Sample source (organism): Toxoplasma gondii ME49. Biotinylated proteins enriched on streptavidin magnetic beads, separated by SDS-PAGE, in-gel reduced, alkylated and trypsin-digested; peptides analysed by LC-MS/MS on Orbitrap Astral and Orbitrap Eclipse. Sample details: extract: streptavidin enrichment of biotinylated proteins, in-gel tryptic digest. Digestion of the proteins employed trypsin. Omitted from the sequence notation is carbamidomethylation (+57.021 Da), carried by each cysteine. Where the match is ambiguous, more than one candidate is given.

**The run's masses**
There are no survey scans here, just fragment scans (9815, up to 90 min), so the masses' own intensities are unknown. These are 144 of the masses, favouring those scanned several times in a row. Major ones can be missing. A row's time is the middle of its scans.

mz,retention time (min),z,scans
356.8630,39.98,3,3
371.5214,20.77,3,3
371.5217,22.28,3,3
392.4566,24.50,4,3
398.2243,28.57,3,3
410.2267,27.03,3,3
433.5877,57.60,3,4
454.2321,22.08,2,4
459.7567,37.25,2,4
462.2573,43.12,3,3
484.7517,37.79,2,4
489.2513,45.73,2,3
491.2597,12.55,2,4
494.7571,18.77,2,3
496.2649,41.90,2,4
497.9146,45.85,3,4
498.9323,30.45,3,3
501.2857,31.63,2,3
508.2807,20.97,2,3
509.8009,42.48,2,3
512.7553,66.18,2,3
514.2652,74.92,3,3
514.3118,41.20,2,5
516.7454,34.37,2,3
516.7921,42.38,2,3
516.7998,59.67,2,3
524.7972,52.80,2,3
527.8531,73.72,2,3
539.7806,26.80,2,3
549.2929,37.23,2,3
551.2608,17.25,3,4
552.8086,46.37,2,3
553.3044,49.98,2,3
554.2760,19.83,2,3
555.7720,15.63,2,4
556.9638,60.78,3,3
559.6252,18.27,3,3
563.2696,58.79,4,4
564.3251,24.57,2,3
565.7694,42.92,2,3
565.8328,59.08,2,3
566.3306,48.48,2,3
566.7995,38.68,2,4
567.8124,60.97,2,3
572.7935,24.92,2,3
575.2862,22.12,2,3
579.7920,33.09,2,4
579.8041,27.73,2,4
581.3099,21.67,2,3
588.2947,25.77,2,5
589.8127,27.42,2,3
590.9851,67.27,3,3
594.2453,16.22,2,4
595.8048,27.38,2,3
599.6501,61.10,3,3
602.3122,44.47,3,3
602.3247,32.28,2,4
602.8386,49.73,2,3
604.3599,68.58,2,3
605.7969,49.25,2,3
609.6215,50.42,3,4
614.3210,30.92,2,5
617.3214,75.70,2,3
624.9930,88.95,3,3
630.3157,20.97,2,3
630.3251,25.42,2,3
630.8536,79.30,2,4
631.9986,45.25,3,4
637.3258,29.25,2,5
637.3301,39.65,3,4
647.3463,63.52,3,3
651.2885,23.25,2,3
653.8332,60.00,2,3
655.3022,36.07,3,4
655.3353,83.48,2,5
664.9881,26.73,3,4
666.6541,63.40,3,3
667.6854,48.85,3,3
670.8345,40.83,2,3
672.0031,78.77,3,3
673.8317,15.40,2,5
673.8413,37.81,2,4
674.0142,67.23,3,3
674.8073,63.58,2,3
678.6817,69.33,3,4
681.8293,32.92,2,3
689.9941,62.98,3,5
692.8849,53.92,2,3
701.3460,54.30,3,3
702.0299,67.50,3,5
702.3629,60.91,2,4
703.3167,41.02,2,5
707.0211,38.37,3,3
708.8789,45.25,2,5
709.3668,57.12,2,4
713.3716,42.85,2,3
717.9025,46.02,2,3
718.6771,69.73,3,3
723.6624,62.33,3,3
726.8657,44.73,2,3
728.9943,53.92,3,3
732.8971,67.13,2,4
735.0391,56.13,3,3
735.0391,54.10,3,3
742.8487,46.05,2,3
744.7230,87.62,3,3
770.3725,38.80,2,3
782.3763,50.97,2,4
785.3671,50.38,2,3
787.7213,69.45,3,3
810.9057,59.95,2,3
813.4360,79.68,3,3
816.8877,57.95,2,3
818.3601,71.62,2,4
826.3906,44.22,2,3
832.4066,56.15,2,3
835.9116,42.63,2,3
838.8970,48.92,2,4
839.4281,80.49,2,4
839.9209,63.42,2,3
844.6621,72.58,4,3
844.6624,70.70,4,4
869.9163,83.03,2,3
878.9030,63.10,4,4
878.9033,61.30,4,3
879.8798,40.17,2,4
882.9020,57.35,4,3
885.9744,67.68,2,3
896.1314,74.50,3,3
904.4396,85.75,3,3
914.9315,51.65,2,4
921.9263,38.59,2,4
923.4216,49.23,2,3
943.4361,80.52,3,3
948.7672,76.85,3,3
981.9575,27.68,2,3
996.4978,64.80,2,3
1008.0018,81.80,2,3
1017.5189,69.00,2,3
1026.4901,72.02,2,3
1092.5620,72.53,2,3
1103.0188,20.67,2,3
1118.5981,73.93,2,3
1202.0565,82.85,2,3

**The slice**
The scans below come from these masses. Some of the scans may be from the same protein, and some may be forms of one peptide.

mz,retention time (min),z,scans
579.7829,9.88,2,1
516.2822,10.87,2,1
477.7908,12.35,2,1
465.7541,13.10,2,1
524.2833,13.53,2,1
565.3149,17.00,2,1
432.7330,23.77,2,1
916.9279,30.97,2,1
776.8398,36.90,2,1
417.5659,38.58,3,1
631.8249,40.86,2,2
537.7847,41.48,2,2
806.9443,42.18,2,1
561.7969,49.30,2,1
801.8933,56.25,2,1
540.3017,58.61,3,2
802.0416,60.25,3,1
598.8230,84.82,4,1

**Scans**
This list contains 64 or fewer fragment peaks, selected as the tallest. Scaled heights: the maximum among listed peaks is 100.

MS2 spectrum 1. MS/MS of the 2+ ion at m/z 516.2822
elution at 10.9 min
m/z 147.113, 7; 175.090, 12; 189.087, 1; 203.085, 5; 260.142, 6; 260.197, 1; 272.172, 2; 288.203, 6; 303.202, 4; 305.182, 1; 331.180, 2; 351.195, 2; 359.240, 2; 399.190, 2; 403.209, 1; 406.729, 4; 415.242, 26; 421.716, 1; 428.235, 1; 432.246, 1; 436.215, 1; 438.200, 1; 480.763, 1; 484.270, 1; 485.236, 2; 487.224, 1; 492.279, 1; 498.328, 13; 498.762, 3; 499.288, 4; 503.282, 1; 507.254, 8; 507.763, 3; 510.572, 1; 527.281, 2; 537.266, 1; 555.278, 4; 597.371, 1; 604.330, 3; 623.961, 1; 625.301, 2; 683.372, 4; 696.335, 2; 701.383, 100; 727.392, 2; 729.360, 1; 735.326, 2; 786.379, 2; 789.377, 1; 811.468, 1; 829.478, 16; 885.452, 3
Candidate: AMKPTAEGVK
How sure: confident
From: Alkyl hydroperoxide reductase/ Thiol specific antioxidant/ Mal allergen, putative (TGME49_217890, A0A125YNG8)
Fragment assignments:
| m/z | ion |
|---|---|
| 147.113 | y1 |
| 175.090 | a2 |
| 203.085 | b2 |
| 260.142 | MK internal |
| 303.202 | y3 |
| 331.180 | b3 |
| 351.195 | y7++ |
| 399.190 | PTAE internal |
| 406.729 | y8-NH3++ |
| 415.242 | y8++ |
| 428.235 | b4 |
| 432.246 | y4 |
| 480.763 | y9++ |
| 503.282 | y5 |
| 507.763 | precursor-NH3++ |
| 555.278 | PTAEGV internal |
| 604.330 | y6 |
| 683.372 | y7-H2O |
| 701.383 | y7 |
| 729.360 | b7 |
| 786.379 | b8 |
| 811.468 | y8-H2O |
| 829.478 | y8 |
| 885.452 | b9 |

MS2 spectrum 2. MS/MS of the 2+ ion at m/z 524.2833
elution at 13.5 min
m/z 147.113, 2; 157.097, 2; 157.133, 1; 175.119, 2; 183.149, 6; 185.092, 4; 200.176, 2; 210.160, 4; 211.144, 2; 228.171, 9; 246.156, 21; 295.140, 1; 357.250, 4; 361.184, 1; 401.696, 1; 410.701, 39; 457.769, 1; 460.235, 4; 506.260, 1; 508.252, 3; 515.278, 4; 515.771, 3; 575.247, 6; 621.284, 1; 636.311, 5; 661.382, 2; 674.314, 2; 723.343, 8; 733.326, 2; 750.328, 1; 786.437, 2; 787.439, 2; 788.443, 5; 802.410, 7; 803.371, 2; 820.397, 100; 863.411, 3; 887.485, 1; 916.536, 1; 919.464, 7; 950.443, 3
Candidate: KVPSQFDAR
How sure: confident
From: AP2 domain transcription factor AP2VIII-7 (AP2VIII7, S8F0Y8)
Fragment assignments:
| m/z | ion |
|---|---|
| 157.097 | PS-CO internal |
| 175.119 | y1 |
| 185.092 | PS internal |
| 200.176 | a2 |
| 210.160 | b2-H2O |
| 211.144 | b2-NH3 |
| 228.171 | b2 |
| 246.156 | y2 |
| 361.184 | y3 |
| 401.696 | y7-H2O++ |
| 410.701 | y7++ |
| 460.235 | y8++ |
| 508.252 | y4 |
| 515.278 | precursor-H2O++ |
| 515.771 | precursor-NH3++ |
| 575.247 | PSQFD internal |
| 636.311 | y5 |
| 723.343 | y6 |
| 802.410 | b7 |
| 803.371 | y7-NH3 |
| 820.397 | y7 |
| 919.464 | y8 |

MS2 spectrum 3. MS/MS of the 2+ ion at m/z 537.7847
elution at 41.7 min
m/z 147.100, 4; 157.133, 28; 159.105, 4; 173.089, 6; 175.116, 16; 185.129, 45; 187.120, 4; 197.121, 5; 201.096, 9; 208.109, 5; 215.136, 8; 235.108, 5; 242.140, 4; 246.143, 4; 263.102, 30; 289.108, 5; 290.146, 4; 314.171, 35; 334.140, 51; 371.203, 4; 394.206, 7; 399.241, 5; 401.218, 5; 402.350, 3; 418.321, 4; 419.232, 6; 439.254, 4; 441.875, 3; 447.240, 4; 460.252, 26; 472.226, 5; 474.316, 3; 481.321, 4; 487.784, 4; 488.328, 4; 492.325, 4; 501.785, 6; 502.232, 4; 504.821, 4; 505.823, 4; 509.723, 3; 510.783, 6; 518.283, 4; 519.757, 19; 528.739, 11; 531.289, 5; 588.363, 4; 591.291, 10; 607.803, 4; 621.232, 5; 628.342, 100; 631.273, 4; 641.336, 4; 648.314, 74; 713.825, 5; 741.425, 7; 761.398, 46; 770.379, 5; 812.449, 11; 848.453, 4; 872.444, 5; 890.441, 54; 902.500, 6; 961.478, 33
Candidate: IAEIGMGLDR
How sure: confident
From: AP2 domain transcription factor AP2VIII-7 (AP2VIII7, S8F0Y8)
Fragment assignments:
| m/z | ion |
|---|---|
| 157.133 | a2 |
| 185.129 | b2 |
| 290.146 | y2 |
| 314.171 | b3 |
| 460.252 | y4 |
| 591.291 | y5 |
| 648.314 | y6 |
| 761.398 | y7 |
| 890.441 | y8 |
| 961.478 | y9 |

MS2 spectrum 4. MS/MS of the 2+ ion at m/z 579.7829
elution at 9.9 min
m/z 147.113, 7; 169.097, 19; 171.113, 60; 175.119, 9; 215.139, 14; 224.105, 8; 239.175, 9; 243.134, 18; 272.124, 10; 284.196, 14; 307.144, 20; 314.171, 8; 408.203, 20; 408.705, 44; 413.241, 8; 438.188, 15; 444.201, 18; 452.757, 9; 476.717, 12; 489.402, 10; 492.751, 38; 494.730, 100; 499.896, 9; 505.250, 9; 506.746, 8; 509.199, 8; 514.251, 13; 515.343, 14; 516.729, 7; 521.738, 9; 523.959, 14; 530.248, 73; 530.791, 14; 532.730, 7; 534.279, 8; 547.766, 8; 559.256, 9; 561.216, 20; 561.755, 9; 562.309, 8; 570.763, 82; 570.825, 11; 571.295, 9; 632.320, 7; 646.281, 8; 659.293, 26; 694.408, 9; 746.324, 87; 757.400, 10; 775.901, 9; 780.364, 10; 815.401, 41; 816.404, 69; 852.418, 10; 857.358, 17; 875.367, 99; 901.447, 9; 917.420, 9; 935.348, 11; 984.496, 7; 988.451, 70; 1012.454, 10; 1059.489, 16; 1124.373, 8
Candidate: VALESSQHCK
How sure: confident
From: Nuclear factor NF7 (TGME49_248810, S8ES02)
Fragment assignments:
| m/z | ion |
|---|---|
| 147.113 | y1 |
| 171.113 | b2 |
| 215.139 | LE-CO internal |
| 243.134 | LE internal |
| 284.196 | b3 |
| 307.144 | y2 |
| 314.171 | ALE internal |
| 413.241 | b4 |
| 438.188 | y7++ |
| 444.201 | y3 |
| 494.730 | y8++ |
| 521.738 | y9-NH3++ |
| 530.248 | y9++ |
| 659.293 | y5 |
| 746.324 | y6 |
| 852.418 | b8 |
| 857.358 | y7-H2O |
| 875.367 | y7 |
| 988.451 | y8 |
| 1012.454 | b9 |
| 1059.489 | y9 |

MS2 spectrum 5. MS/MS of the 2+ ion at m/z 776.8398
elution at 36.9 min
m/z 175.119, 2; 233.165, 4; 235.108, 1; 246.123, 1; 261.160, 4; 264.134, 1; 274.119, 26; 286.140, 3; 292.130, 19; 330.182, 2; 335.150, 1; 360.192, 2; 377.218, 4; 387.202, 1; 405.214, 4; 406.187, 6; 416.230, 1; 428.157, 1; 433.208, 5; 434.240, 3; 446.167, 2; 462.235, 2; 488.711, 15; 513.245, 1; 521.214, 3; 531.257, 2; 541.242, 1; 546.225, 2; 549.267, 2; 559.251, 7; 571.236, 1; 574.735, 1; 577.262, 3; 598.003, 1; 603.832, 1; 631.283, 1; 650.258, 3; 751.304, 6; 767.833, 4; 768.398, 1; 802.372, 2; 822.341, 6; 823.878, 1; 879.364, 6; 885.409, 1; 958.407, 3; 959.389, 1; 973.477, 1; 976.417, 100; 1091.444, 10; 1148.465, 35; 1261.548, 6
Candidate: GSFLGDPGATEDACR
How sure: confident
From: AP2 domain transcription factor AP2VIII-7 (AP2VIII7, S8F0Y8)
Fragment assignments:
| m/z | ion |
|---|---|
| 175.119 | y1 |
| 233.165 | FL-CO internal |
| 235.108 | SF internal |
| 261.160 | FL internal |
| 264.134 | a3 |
| 274.119 | b3-H2O |
| 286.140 | LGD internal |
| 292.130 | b3 |
| 335.150 | y2 |
| 377.218 | a4 |
| 387.202 | b4-H2O |
| 405.214 | b4 |
| 406.187 | y3 |
| 433.208 | FLGD internal |
| 434.240 | a5 |
| 462.235 | b5 |
| 488.711 | y9++ |
| 521.214 | y4 |
| 546.225 | y10++ |
| 549.267 | a6 |
| 559.251 | b6-H2O |
| 571.236 | PGATED internal |
| 574.735 | y11++ |
| 577.262 | b6 |
| 631.283 | y12++ |
| 650.258 | y5 |
| 751.304 | y6 |
| 767.833 | precursor-H2O++ |
| 802.372 | b9 |
| 822.341 | y7 |
| 879.364 | y8 |
| 885.409 | b10-H2O |
| 958.407 | y9-H2O |
| 959.389 | y9-NH3 |
| 976.417 | y9 |
| 1091.444 | y10 |
| 1148.465 | y11 |
| 1261.548 | y12 |

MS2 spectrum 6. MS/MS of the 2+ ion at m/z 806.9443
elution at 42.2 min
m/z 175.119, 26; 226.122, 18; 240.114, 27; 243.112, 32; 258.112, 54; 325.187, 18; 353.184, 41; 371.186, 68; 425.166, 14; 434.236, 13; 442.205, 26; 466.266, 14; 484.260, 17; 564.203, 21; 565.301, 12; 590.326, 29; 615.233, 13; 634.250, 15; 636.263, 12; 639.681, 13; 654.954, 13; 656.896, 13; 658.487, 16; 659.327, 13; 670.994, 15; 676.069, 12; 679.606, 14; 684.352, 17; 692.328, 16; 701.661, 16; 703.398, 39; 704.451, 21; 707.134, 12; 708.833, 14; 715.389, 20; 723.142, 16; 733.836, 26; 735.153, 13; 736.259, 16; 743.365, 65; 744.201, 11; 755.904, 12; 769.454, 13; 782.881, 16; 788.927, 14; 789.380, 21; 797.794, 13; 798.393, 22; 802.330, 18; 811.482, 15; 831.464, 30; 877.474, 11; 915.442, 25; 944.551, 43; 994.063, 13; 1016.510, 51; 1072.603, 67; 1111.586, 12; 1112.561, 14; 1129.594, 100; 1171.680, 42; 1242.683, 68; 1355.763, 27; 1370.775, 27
Candidate: NQQAVQLQLGVSTAR
How sure: confident
From: Utp14 (TGME49_205500, S8GN30)
Fragment assignments:
| m/z | ion |
|---|---|
| 175.119 | y1 |
| 243.112 | b2 |
| 434.236 | y4 |
| 442.205 | b4 |
| 590.326 | y6 |
| 831.464 | y8 |
| 944.551 | y9 |
| 1072.603 | y10 |
| 1171.680 | y11 |
| 1370.775 | y13 |

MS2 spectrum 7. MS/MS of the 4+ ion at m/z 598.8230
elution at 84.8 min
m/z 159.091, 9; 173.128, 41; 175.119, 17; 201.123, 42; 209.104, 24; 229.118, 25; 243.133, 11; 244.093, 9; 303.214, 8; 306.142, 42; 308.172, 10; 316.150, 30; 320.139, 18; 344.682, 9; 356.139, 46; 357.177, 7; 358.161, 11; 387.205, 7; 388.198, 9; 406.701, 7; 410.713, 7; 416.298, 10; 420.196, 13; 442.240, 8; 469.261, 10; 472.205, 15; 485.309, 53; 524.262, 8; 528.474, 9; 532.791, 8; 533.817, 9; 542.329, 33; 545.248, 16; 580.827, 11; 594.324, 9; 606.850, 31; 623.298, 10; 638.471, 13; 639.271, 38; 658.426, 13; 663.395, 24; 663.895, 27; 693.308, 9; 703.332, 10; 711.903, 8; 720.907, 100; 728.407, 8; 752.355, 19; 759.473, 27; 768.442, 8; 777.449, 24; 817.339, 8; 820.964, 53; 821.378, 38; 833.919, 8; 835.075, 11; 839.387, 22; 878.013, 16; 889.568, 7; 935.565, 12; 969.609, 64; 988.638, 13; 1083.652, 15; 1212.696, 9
Candidate: AHM(ox)PWLSIDLENPLTEILKR
How sure: confident
From: PDI family protein (TGME49_232410, A0A125YMM3)
Fragment assignments:
| m/z | ion |
|---|---|
| 159.091 | Imm-W |
| 173.128 | LS-CO internal |
| 175.119 | y1 |
| 201.123 | LS internal |
| 209.104 | b2 |
| 229.118 | ID internal |
| 243.133 | LE internal |
| 244.093 | EN internal |
| 303.214 | y2 |
| 316.150 | SID internal |
| 320.139 | b5++ |
| 356.139 | b3 |
| 357.177 | LEN internal |
| 358.161 | DLE internal |
| 387.205 | WLS internal |
| 416.298 | y3 |
| 420.196 | b7++ |
| 472.205 | DLEN internal |
| 485.309 | y8++ |
| 533.817 | y9-NH3++ |
| 542.329 | y9++ |
| 594.324 | precursor-H2O++++ |
| 606.850 | y10++ |
| 639.271 | b5 |
| 658.426 | y5 |
| 663.395 | y11++ |
| 663.895 | y11++ M+1 |
| 703.332 | b12-H2O++ |
| 711.903 | y12-H2O++ |
| 720.907 | y12++ |
| 752.355 | b6 |
| 759.473 | y6 |
| 768.442 | y13-H2O++ |
| 777.449 | y13++ |
| 820.964 | y14++ |
| 821.378 | b7-H2O |
| 839.387 | b7 |
| 969.609 | y8 |
| 1083.652 | y9 |
| 1212.696 | y10 |

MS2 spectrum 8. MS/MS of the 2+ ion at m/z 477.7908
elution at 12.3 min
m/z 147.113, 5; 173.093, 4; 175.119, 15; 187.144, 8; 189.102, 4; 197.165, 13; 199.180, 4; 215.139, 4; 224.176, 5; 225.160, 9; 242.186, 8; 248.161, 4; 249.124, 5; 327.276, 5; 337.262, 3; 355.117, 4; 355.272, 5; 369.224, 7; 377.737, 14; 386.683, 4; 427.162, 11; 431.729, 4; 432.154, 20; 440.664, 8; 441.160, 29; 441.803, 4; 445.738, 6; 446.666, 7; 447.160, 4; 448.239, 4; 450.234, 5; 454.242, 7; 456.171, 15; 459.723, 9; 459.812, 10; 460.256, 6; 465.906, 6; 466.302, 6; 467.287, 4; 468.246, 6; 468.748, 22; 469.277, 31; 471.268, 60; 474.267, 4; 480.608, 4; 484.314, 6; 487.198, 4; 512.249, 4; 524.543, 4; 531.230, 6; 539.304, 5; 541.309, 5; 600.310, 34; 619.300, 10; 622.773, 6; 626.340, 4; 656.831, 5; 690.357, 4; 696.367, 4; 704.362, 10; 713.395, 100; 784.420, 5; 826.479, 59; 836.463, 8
Candidate: KLLEPAQR
How sure: confident
From: Utp14 (TGME49_205500, S8GN30)
Fragment assignments:
| m/z | ion |
|---|---|
| 175.119 | y1 |
| 224.176 | b2-H2O |
| 225.160 | b2-NH3 |
| 242.186 | b2 |
| 327.276 | a3 |
| 337.262 | b3-H2O |
| 355.272 | b3 |
| 454.242 | y4-NH3 |
| 466.302 | b4-H2O |
| 467.287 | b4-NH3 |
| 469.277 | precursor-NH3++ |
| 471.268 | y4 |
| 484.314 | b4 |
| 600.310 | y5 |
| 696.367 | y6-NH3 |
| 713.395 | y6 |
| 826.479 | y7 |

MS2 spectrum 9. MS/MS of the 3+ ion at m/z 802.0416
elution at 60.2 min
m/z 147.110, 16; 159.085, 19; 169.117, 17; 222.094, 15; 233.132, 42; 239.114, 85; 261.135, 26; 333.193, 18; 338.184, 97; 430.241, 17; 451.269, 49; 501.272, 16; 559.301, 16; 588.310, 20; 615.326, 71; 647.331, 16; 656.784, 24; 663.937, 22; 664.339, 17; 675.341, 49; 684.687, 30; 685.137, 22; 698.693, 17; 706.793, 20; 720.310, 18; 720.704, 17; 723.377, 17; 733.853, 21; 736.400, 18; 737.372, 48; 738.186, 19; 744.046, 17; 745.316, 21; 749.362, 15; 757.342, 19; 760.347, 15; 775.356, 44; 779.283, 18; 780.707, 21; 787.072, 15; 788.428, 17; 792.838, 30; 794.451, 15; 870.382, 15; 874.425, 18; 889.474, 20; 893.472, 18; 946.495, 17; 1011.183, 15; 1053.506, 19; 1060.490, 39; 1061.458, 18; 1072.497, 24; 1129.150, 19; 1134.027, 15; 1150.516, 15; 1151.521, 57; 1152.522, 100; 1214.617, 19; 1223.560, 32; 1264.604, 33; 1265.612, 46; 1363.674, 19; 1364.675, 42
Candidate: M(ox)LDALQHVEQYGEVCPANWK
How sure: probable
From: Alkyl hydroperoxide reductase/ Thiol specific antioxidant/ Mal allergen, putative (TGME49_217890, A0A125YNG8)
Fragment assignments:
| m/z | ion |
|---|---|
| 233.132 | a2 |
| 333.193 | y2 |
| 615.326 | y5 |
| 757.342 | b13-NH3++ |
| 775.356 | y6 |
| 780.707 | precursor-CH4SO+++ |
| 874.425 | y7 |
| 1053.506 | b9 |
| 1060.490 | y9 |
| 1072.497 | y18++ |
| 1223.560 | y10 |

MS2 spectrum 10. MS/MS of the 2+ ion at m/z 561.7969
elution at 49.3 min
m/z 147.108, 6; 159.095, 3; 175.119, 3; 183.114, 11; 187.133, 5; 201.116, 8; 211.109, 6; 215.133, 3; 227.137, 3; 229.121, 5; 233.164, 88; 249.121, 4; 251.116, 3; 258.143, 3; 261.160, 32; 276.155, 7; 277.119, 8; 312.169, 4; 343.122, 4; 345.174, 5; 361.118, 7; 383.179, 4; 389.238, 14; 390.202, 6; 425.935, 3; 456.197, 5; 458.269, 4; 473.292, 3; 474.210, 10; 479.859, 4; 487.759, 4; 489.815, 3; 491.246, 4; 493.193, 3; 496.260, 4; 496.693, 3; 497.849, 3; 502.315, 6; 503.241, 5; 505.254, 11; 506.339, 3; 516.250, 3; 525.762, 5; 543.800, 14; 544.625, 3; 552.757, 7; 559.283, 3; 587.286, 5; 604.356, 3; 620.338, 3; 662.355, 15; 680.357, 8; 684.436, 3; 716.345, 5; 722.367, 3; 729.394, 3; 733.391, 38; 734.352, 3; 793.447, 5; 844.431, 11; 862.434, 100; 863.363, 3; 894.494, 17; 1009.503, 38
Candidate: LFEACILEK
How sure: confident
From: AP2 domain transcription factor AP2VIII-7 (AP2VIII7, S8F0Y8)
Fragment assignments:
| m/z | ion |
|---|---|
| 233.164 | a2 |
| 249.121 | FE-CO internal |
| 258.143 | y2-H2O |
| 261.160 | b2 |
| 276.155 | y2 |
| 277.119 | FE internal |
| 361.118 | EAC internal |
| 389.238 | y3 |
| 390.202 | b3 |
| 505.254 | y8++ |
| 516.250 | CILE internal |
| 662.355 | y5 |
| 716.345 | b6-H2O |
| 733.391 | y6 |
| 734.352 | b6 |
| 844.431 | y7-H2O |
| 862.434 | y7 |
| 1009.503 | y8 |

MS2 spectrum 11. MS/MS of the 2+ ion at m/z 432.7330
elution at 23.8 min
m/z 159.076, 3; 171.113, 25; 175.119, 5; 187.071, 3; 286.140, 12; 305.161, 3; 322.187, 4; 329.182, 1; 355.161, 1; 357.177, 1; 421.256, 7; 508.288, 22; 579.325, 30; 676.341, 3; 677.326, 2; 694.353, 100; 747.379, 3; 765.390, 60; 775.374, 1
Candidate: VADASVFR
How sure: confident
From: AP2 domain transcription factor AP2VIII-7 (AP2VIII7, S8F0Y8)
Fragment assignments:
| m/z | ion |
|---|---|
| 159.076 | AS internal |
| 171.113 | b2 |
| 175.119 | y1 |
| 187.071 | AD internal |
| 286.140 | b3 |
| 305.161 | y2-NH3 |
| 322.187 | y2 |
| 329.182 | a4 |
| 357.177 | b4 |
| 421.256 | y3 |
| 508.288 | y4 |
| 579.325 | y5 |
| 676.341 | y6-H2O |
| 677.326 | y6-NH3 |
| 694.353 | y6 |
| 747.379 | y7-H2O |
| 765.390 | y7 |

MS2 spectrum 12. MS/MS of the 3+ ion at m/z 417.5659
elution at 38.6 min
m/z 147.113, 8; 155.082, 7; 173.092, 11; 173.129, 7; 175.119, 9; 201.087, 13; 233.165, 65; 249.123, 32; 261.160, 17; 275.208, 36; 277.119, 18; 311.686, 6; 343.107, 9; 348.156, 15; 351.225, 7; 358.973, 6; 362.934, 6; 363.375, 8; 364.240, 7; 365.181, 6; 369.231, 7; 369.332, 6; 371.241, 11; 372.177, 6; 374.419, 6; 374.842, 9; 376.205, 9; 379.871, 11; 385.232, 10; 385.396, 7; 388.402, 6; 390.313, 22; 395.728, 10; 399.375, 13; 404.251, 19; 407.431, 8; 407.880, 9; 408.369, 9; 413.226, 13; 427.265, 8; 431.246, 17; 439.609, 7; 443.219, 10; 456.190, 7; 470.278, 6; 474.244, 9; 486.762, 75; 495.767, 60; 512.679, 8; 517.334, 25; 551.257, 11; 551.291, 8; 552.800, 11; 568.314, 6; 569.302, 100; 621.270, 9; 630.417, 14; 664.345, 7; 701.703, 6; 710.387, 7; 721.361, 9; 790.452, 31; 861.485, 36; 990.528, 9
Compared with scan 10, the neutral mass is about 128.10 Da heavier. Recurring here: scan 10's b2. Shifted by that mass: that scan's y2 to 404.251 (y3 here), y3 to 517.334 (y4 here), y5 to 790.452 (y6 here), y6 to 861.485 (y7 here), y7 to 990.528 (y8 here).
Candidate: LFEACILEKK
How sure: confident
From: AP2 domain transcription factor AP2VIII-7 (AP2VIII7, S8F0Y8)
Fragment assignments:
| m/z | ion |
|---|---|
| 147.113 | y1 |
| 173.092 | EA-CO internal |
| 201.087 | EA internal |
| 233.165 | a2 |
| 249.123 | FE-CO internal |
| 261.160 | b2 |
| 275.208 | y2 |
| 277.119 | FE internal |
| 348.156 | FEA internal |
| 379.871 | y9+++ |
| 395.728 | y6++ |
| 404.251 | y3 |
| 431.246 | y7++ |
| 486.762 | y8-H2O++ |
| 495.767 | y8++ |
| 517.334 | y4 |
| 569.302 | y9++ |
| 621.270 | b5 |
| 630.417 | y5 |
| 790.452 | y6 |
| 861.485 | y7 |
| 990.528 | y8 |

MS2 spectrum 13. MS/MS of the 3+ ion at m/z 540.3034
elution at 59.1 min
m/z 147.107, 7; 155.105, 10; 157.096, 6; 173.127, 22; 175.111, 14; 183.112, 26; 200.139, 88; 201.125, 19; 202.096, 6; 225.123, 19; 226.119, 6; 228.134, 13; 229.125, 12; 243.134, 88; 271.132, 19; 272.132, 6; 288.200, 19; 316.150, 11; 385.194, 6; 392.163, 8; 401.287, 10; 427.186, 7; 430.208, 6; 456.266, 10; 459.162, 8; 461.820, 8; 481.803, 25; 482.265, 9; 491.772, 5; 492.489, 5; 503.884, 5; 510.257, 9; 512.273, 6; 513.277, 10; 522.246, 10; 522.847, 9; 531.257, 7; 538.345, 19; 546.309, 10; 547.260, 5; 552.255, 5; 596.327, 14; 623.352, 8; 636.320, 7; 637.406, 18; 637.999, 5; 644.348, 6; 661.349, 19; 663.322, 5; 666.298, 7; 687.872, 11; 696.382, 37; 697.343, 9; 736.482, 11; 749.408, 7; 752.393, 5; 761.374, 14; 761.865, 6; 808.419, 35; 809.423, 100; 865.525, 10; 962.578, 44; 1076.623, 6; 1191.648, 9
Candidate: NISLDNPEVVHLLR
How sure: confident
From: Bacterial alpha-2-macroglobulin MG10 domain-containing protein (TGME49_288000, S8EWM8)
Fragment assignments:
| m/z | ion |
|---|---|
| 200.139 | a2 |
| 228.134 | b2 |
| 288.200 | y2 |
| 316.150 | SLD internal |
| 401.287 | y3 |
| 538.345 | y4 |
| 596.327 | y10++ |
| 687.872 | y12-NH3++ |
| 696.382 | y12++ |
| 736.482 | y6 |
| 865.525 | y7 |
| 962.578 | y8 |
| 1076.623 | y9 |
| 1191.648 | y10 |

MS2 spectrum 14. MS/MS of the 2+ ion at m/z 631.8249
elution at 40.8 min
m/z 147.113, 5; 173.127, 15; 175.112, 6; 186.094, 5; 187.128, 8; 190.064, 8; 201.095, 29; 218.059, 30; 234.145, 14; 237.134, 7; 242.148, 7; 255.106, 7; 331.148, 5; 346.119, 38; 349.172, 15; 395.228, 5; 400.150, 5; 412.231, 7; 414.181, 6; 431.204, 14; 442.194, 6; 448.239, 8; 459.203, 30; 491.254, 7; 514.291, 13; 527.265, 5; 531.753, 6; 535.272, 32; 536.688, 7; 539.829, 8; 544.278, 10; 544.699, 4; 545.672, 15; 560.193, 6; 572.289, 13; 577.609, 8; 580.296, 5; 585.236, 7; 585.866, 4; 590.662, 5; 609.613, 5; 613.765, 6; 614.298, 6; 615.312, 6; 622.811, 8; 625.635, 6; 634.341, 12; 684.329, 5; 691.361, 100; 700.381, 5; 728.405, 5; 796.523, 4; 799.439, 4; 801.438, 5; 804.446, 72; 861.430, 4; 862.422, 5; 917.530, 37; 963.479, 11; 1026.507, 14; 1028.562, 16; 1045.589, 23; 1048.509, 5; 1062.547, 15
Candidate: GCQLLGVSVDSK
How sure: confident
From: Alkyl hydroperoxide reductase/ Thiol specific antioxidant/ Mal allergen, putative (TGME49_217890, A0A125YNG8)
Fragment assignments:
| m/z | ion |
|---|---|
| 147.113 | y1 |
| 190.064 | a2 |
| 218.059 | b2 |
| 234.145 | y2 |
| 346.119 | b3 |
| 349.172 | y3 |
| 431.204 | a4 |
| 448.239 | y4 |
| 459.203 | b4 |
| 514.291 | y10-H2O++ |
| 535.272 | y5 |
| 572.289 | b5 |
| 634.341 | y6 |
| 691.361 | y7 |
| 804.446 | y8 |
| 917.530 | y9 |
| 1028.562 | y10-NH3 |
| 1045.589 | y10 |

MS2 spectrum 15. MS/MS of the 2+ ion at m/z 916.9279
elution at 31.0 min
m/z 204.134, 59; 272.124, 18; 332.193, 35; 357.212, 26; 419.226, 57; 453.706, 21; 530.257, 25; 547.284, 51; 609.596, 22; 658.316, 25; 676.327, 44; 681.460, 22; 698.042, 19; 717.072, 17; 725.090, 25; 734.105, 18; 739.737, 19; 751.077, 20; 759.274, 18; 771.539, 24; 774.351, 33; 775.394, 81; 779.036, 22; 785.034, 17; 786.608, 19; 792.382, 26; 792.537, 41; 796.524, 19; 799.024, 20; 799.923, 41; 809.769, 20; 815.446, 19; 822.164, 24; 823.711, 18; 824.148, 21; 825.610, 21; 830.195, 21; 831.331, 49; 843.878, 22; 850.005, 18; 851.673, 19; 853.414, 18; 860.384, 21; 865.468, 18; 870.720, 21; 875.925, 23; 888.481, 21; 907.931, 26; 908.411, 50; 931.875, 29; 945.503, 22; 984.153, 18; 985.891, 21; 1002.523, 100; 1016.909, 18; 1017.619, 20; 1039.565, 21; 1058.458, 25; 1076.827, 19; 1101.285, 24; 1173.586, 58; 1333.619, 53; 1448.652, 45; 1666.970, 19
Candidate: LN(deam)GVDCGNGGIVEQSQGK
How sure: confident
From: AP2 domain transcription factor AP2VIII-7 (AP2VIII7, S8F0Y8)
Fragment assignments:
| m/z | ion |
|---|---|
| 204.134 | y2 |
| 272.124 | N(deam)GV internal |
| 332.193 | y3 |
| 419.226 | y4 |
| 530.257 | y5-NH3 |
| 547.284 | y5 |
| 658.316 | y6-H2O |
| 676.327 | y6 |
| 775.394 | y7 |
| 831.331 | b8 |
| 860.384 | y17++ |
| 888.481 | y8 |
| 908.411 | precursor-NH3++ |
| 945.503 | y9 |
| 1002.523 | y10 |
| 1058.458 | b11 |
| 1173.586 | y12 |
| 1333.619 | y13 |
| 1448.652 | y14 |

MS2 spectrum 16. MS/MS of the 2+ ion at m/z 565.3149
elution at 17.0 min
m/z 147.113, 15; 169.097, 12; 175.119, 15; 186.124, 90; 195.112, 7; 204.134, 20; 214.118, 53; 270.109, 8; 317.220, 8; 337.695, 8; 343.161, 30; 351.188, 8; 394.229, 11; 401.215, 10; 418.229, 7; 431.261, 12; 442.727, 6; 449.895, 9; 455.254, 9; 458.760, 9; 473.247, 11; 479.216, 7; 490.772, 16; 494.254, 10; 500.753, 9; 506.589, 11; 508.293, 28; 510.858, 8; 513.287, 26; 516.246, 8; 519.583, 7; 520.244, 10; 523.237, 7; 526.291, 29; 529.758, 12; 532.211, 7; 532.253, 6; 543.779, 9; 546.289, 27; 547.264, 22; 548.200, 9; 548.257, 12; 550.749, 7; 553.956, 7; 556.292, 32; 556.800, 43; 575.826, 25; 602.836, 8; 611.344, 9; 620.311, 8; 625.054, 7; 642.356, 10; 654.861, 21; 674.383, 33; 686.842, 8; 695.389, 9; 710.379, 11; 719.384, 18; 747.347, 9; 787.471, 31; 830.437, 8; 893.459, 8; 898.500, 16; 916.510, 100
Candidate: NVELKDGGIGK
How sure: confident
From: Alkyl hydroperoxide reductase/ Thiol specific antioxidant/ Mal allergen, putative (TGME49_217890, A0A125YNG8)
Fragment assignments:
| m/z | ion |
|---|---|
| 147.113 | y1 |
| 186.124 | a2 |
| 204.134 | y2 |
| 214.118 | b2 |
| 317.220 | y3 |
| 337.695 | y7++ |
| 343.161 | b3 |
| 431.261 | y5 |
| 458.760 | y9++ |
| 508.293 | y10++ |
| 546.289 | y6 |
| 556.800 | precursor-NH3++ |
| 674.383 | y7 |
| 787.471 | y8 |
| 898.500 | y9-H2O |
| 916.510 | y9 |

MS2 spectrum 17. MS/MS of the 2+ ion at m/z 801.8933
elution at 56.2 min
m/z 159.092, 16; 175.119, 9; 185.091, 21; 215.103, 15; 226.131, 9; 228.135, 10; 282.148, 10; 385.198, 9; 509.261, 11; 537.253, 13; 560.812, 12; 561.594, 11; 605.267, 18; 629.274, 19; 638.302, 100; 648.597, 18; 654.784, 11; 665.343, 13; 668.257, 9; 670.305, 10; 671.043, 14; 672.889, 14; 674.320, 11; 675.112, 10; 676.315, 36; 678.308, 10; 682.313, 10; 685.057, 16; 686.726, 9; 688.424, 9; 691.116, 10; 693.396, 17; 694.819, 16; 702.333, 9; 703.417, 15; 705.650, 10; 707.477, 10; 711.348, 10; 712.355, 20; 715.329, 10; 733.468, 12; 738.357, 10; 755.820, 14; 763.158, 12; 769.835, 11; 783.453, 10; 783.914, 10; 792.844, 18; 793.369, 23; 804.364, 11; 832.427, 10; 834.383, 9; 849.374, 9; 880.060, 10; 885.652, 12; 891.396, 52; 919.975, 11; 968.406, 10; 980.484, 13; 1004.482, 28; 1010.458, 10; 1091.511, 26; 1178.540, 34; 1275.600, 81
Candidate: VDLPSSISQADWER
How sure: confident
From: Nuclear factor NF7 (TGME49_248810, S8ES02)
Fragment assignments:
| m/z | ion |
|---|---|
| 159.092 | Imm-W |
| 175.119 | y1 |
| 185.091 | PS internal |
| 215.103 | b2 |
| 537.253 | y9-H2O++ |
| 605.267 | y4 |
| 638.302 | y11++ |
| 804.364 | y6 |
| 891.396 | y7 |
| 1004.482 | y8 |
| 1091.511 | y9 |
| 1178.540 | y10 |
| 1275.600 | y11 |

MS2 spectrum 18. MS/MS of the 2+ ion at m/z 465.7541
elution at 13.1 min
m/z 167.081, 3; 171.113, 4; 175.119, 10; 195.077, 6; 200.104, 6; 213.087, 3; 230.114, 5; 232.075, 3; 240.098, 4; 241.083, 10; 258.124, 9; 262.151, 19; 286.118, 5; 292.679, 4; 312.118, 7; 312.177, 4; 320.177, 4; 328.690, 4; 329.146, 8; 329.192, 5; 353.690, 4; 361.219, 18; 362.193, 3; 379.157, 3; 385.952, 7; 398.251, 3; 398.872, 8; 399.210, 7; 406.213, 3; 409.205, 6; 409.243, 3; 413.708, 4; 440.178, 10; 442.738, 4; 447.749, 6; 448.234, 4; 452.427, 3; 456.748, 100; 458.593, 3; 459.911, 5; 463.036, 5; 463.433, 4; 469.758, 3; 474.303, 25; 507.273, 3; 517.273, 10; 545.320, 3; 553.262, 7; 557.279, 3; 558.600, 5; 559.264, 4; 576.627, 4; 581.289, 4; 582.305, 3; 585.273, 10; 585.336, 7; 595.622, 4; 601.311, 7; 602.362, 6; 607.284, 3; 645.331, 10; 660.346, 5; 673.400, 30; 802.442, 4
Candidate: QEAQLVSR
How sure: confident
From: Uncharacterized protein (TGME49_236560, S8EWA6)
Fragment assignments:
| m/z | ion |
|---|---|
| 175.119 | y1 |
| 200.104 | AQ internal |
| 230.114 | a2 |
| 240.098 | b2-H2O |
| 241.083 | b2-NH3 |
| 262.151 | y2 |
| 292.679 | y5-H2O++ |
| 312.118 | b3-NH3 |
| 328.690 | y6-NH3++ |
| 329.146 | b3 |
| 361.219 | y3 |
| 440.178 | b4-NH3 |
| 456.748 | precursor-H2O++ |
| 474.303 | y4 |
| 553.262 | b5-NH3 |
| 585.336 | y5-NH3 |
| 602.362 | y5 |
| 673.400 | y6 |
| 802.442 | y7 |

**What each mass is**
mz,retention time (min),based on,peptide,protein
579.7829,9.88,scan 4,VALESSQHCK,Nuclear factor NF7 (S8ES02)
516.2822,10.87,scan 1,AMKPTAEGVK,"Alkyl hydroperoxide reductase/ Thiol specific antioxidant/ Mal allergen, putative (A0A125YNG8)"
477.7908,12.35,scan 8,KLLEPAQR,Utp14 (S8GN30)
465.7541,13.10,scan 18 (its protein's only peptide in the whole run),QEAQLVSR,Uncharacterized protein (S8EWA6) (rests on one peptide)
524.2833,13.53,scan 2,KVPSQFDAR,AP2VIII7
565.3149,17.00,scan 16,NVELKDGGIGK,"Alkyl hydroperoxide reductase/ Thiol specific antioxidant/ Mal allergen, putative (A0A125YNG8)"
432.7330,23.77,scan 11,VADASVFR,AP2VIII7
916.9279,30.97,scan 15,LN(deam)GVDCGNGGIVEQSQGK,AP2VIII7
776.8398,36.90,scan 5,GSFLGDPGATEDACR,AP2VIII7
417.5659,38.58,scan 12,LFEACILEKK,AP2VIII7
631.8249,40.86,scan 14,GCQLLGVSVDSK,"Alkyl hydroperoxide reductase/ Thiol specific antioxidant/ Mal allergen, putative (A0A125YNG8)"
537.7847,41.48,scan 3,IAEIGMGLDR,AP2VIII7
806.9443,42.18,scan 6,NQQAVQLQLGVSTAR,Utp14 (S8GN30)
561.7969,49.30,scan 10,LFEACILEK,AP2VIII7
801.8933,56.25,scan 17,VDLPSSISQADWER,Nuclear factor NF7 (S8ES02)
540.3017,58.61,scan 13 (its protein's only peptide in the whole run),NISLDNPEVVHLLR,Bacterial alpha-2-macroglobulin MG10 domain-containing protein (S8EWM8) (rests on one peptide)
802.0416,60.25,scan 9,M(ox)LDALQHVEQYGEVCPANWK,"Alkyl hydroperoxide reductase/ Thiol specific antioxidant/ Mal allergen, putative (A0A125YNG8)"
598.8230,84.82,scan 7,AHM(ox)PWLSIDLENPLTEILKR,PDI family protein (A0A125YMM3)

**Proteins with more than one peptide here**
- Scans 1, 9, 14 and 16: 4 peptides of Alkyl hydroperoxide reductase/ Thiol specific antioxidant/ Mal allergen, putative (TGME49_217890, A0A125YNG8). These scans cover residues 69-80, 88-98, 157-176 and 181-190 of its 196 residues.
- Scans 2, 3, 5, 10, 11, 12 and 15: 7 peptides of AP2 domain transcription factor AP2VIII-7 (AP2VIII7, S8F0Y8). These scans cover residues 591-608, 719-728, 735-749, 819-826 and 834-851 of its 870 residues.
- Scans 4 and 17: 2 peptides of Nuclear factor NF7 (TGME49_248810, S8ES02). These scans cover residues 29-42 and 67-76 of its 497 residues.
- Scans 6 and 8: 2 peptides of Utp14 (TGME49_205500, S8GN30). These scans cover residues 359-373 and 1009-1016 of its 1037 residues.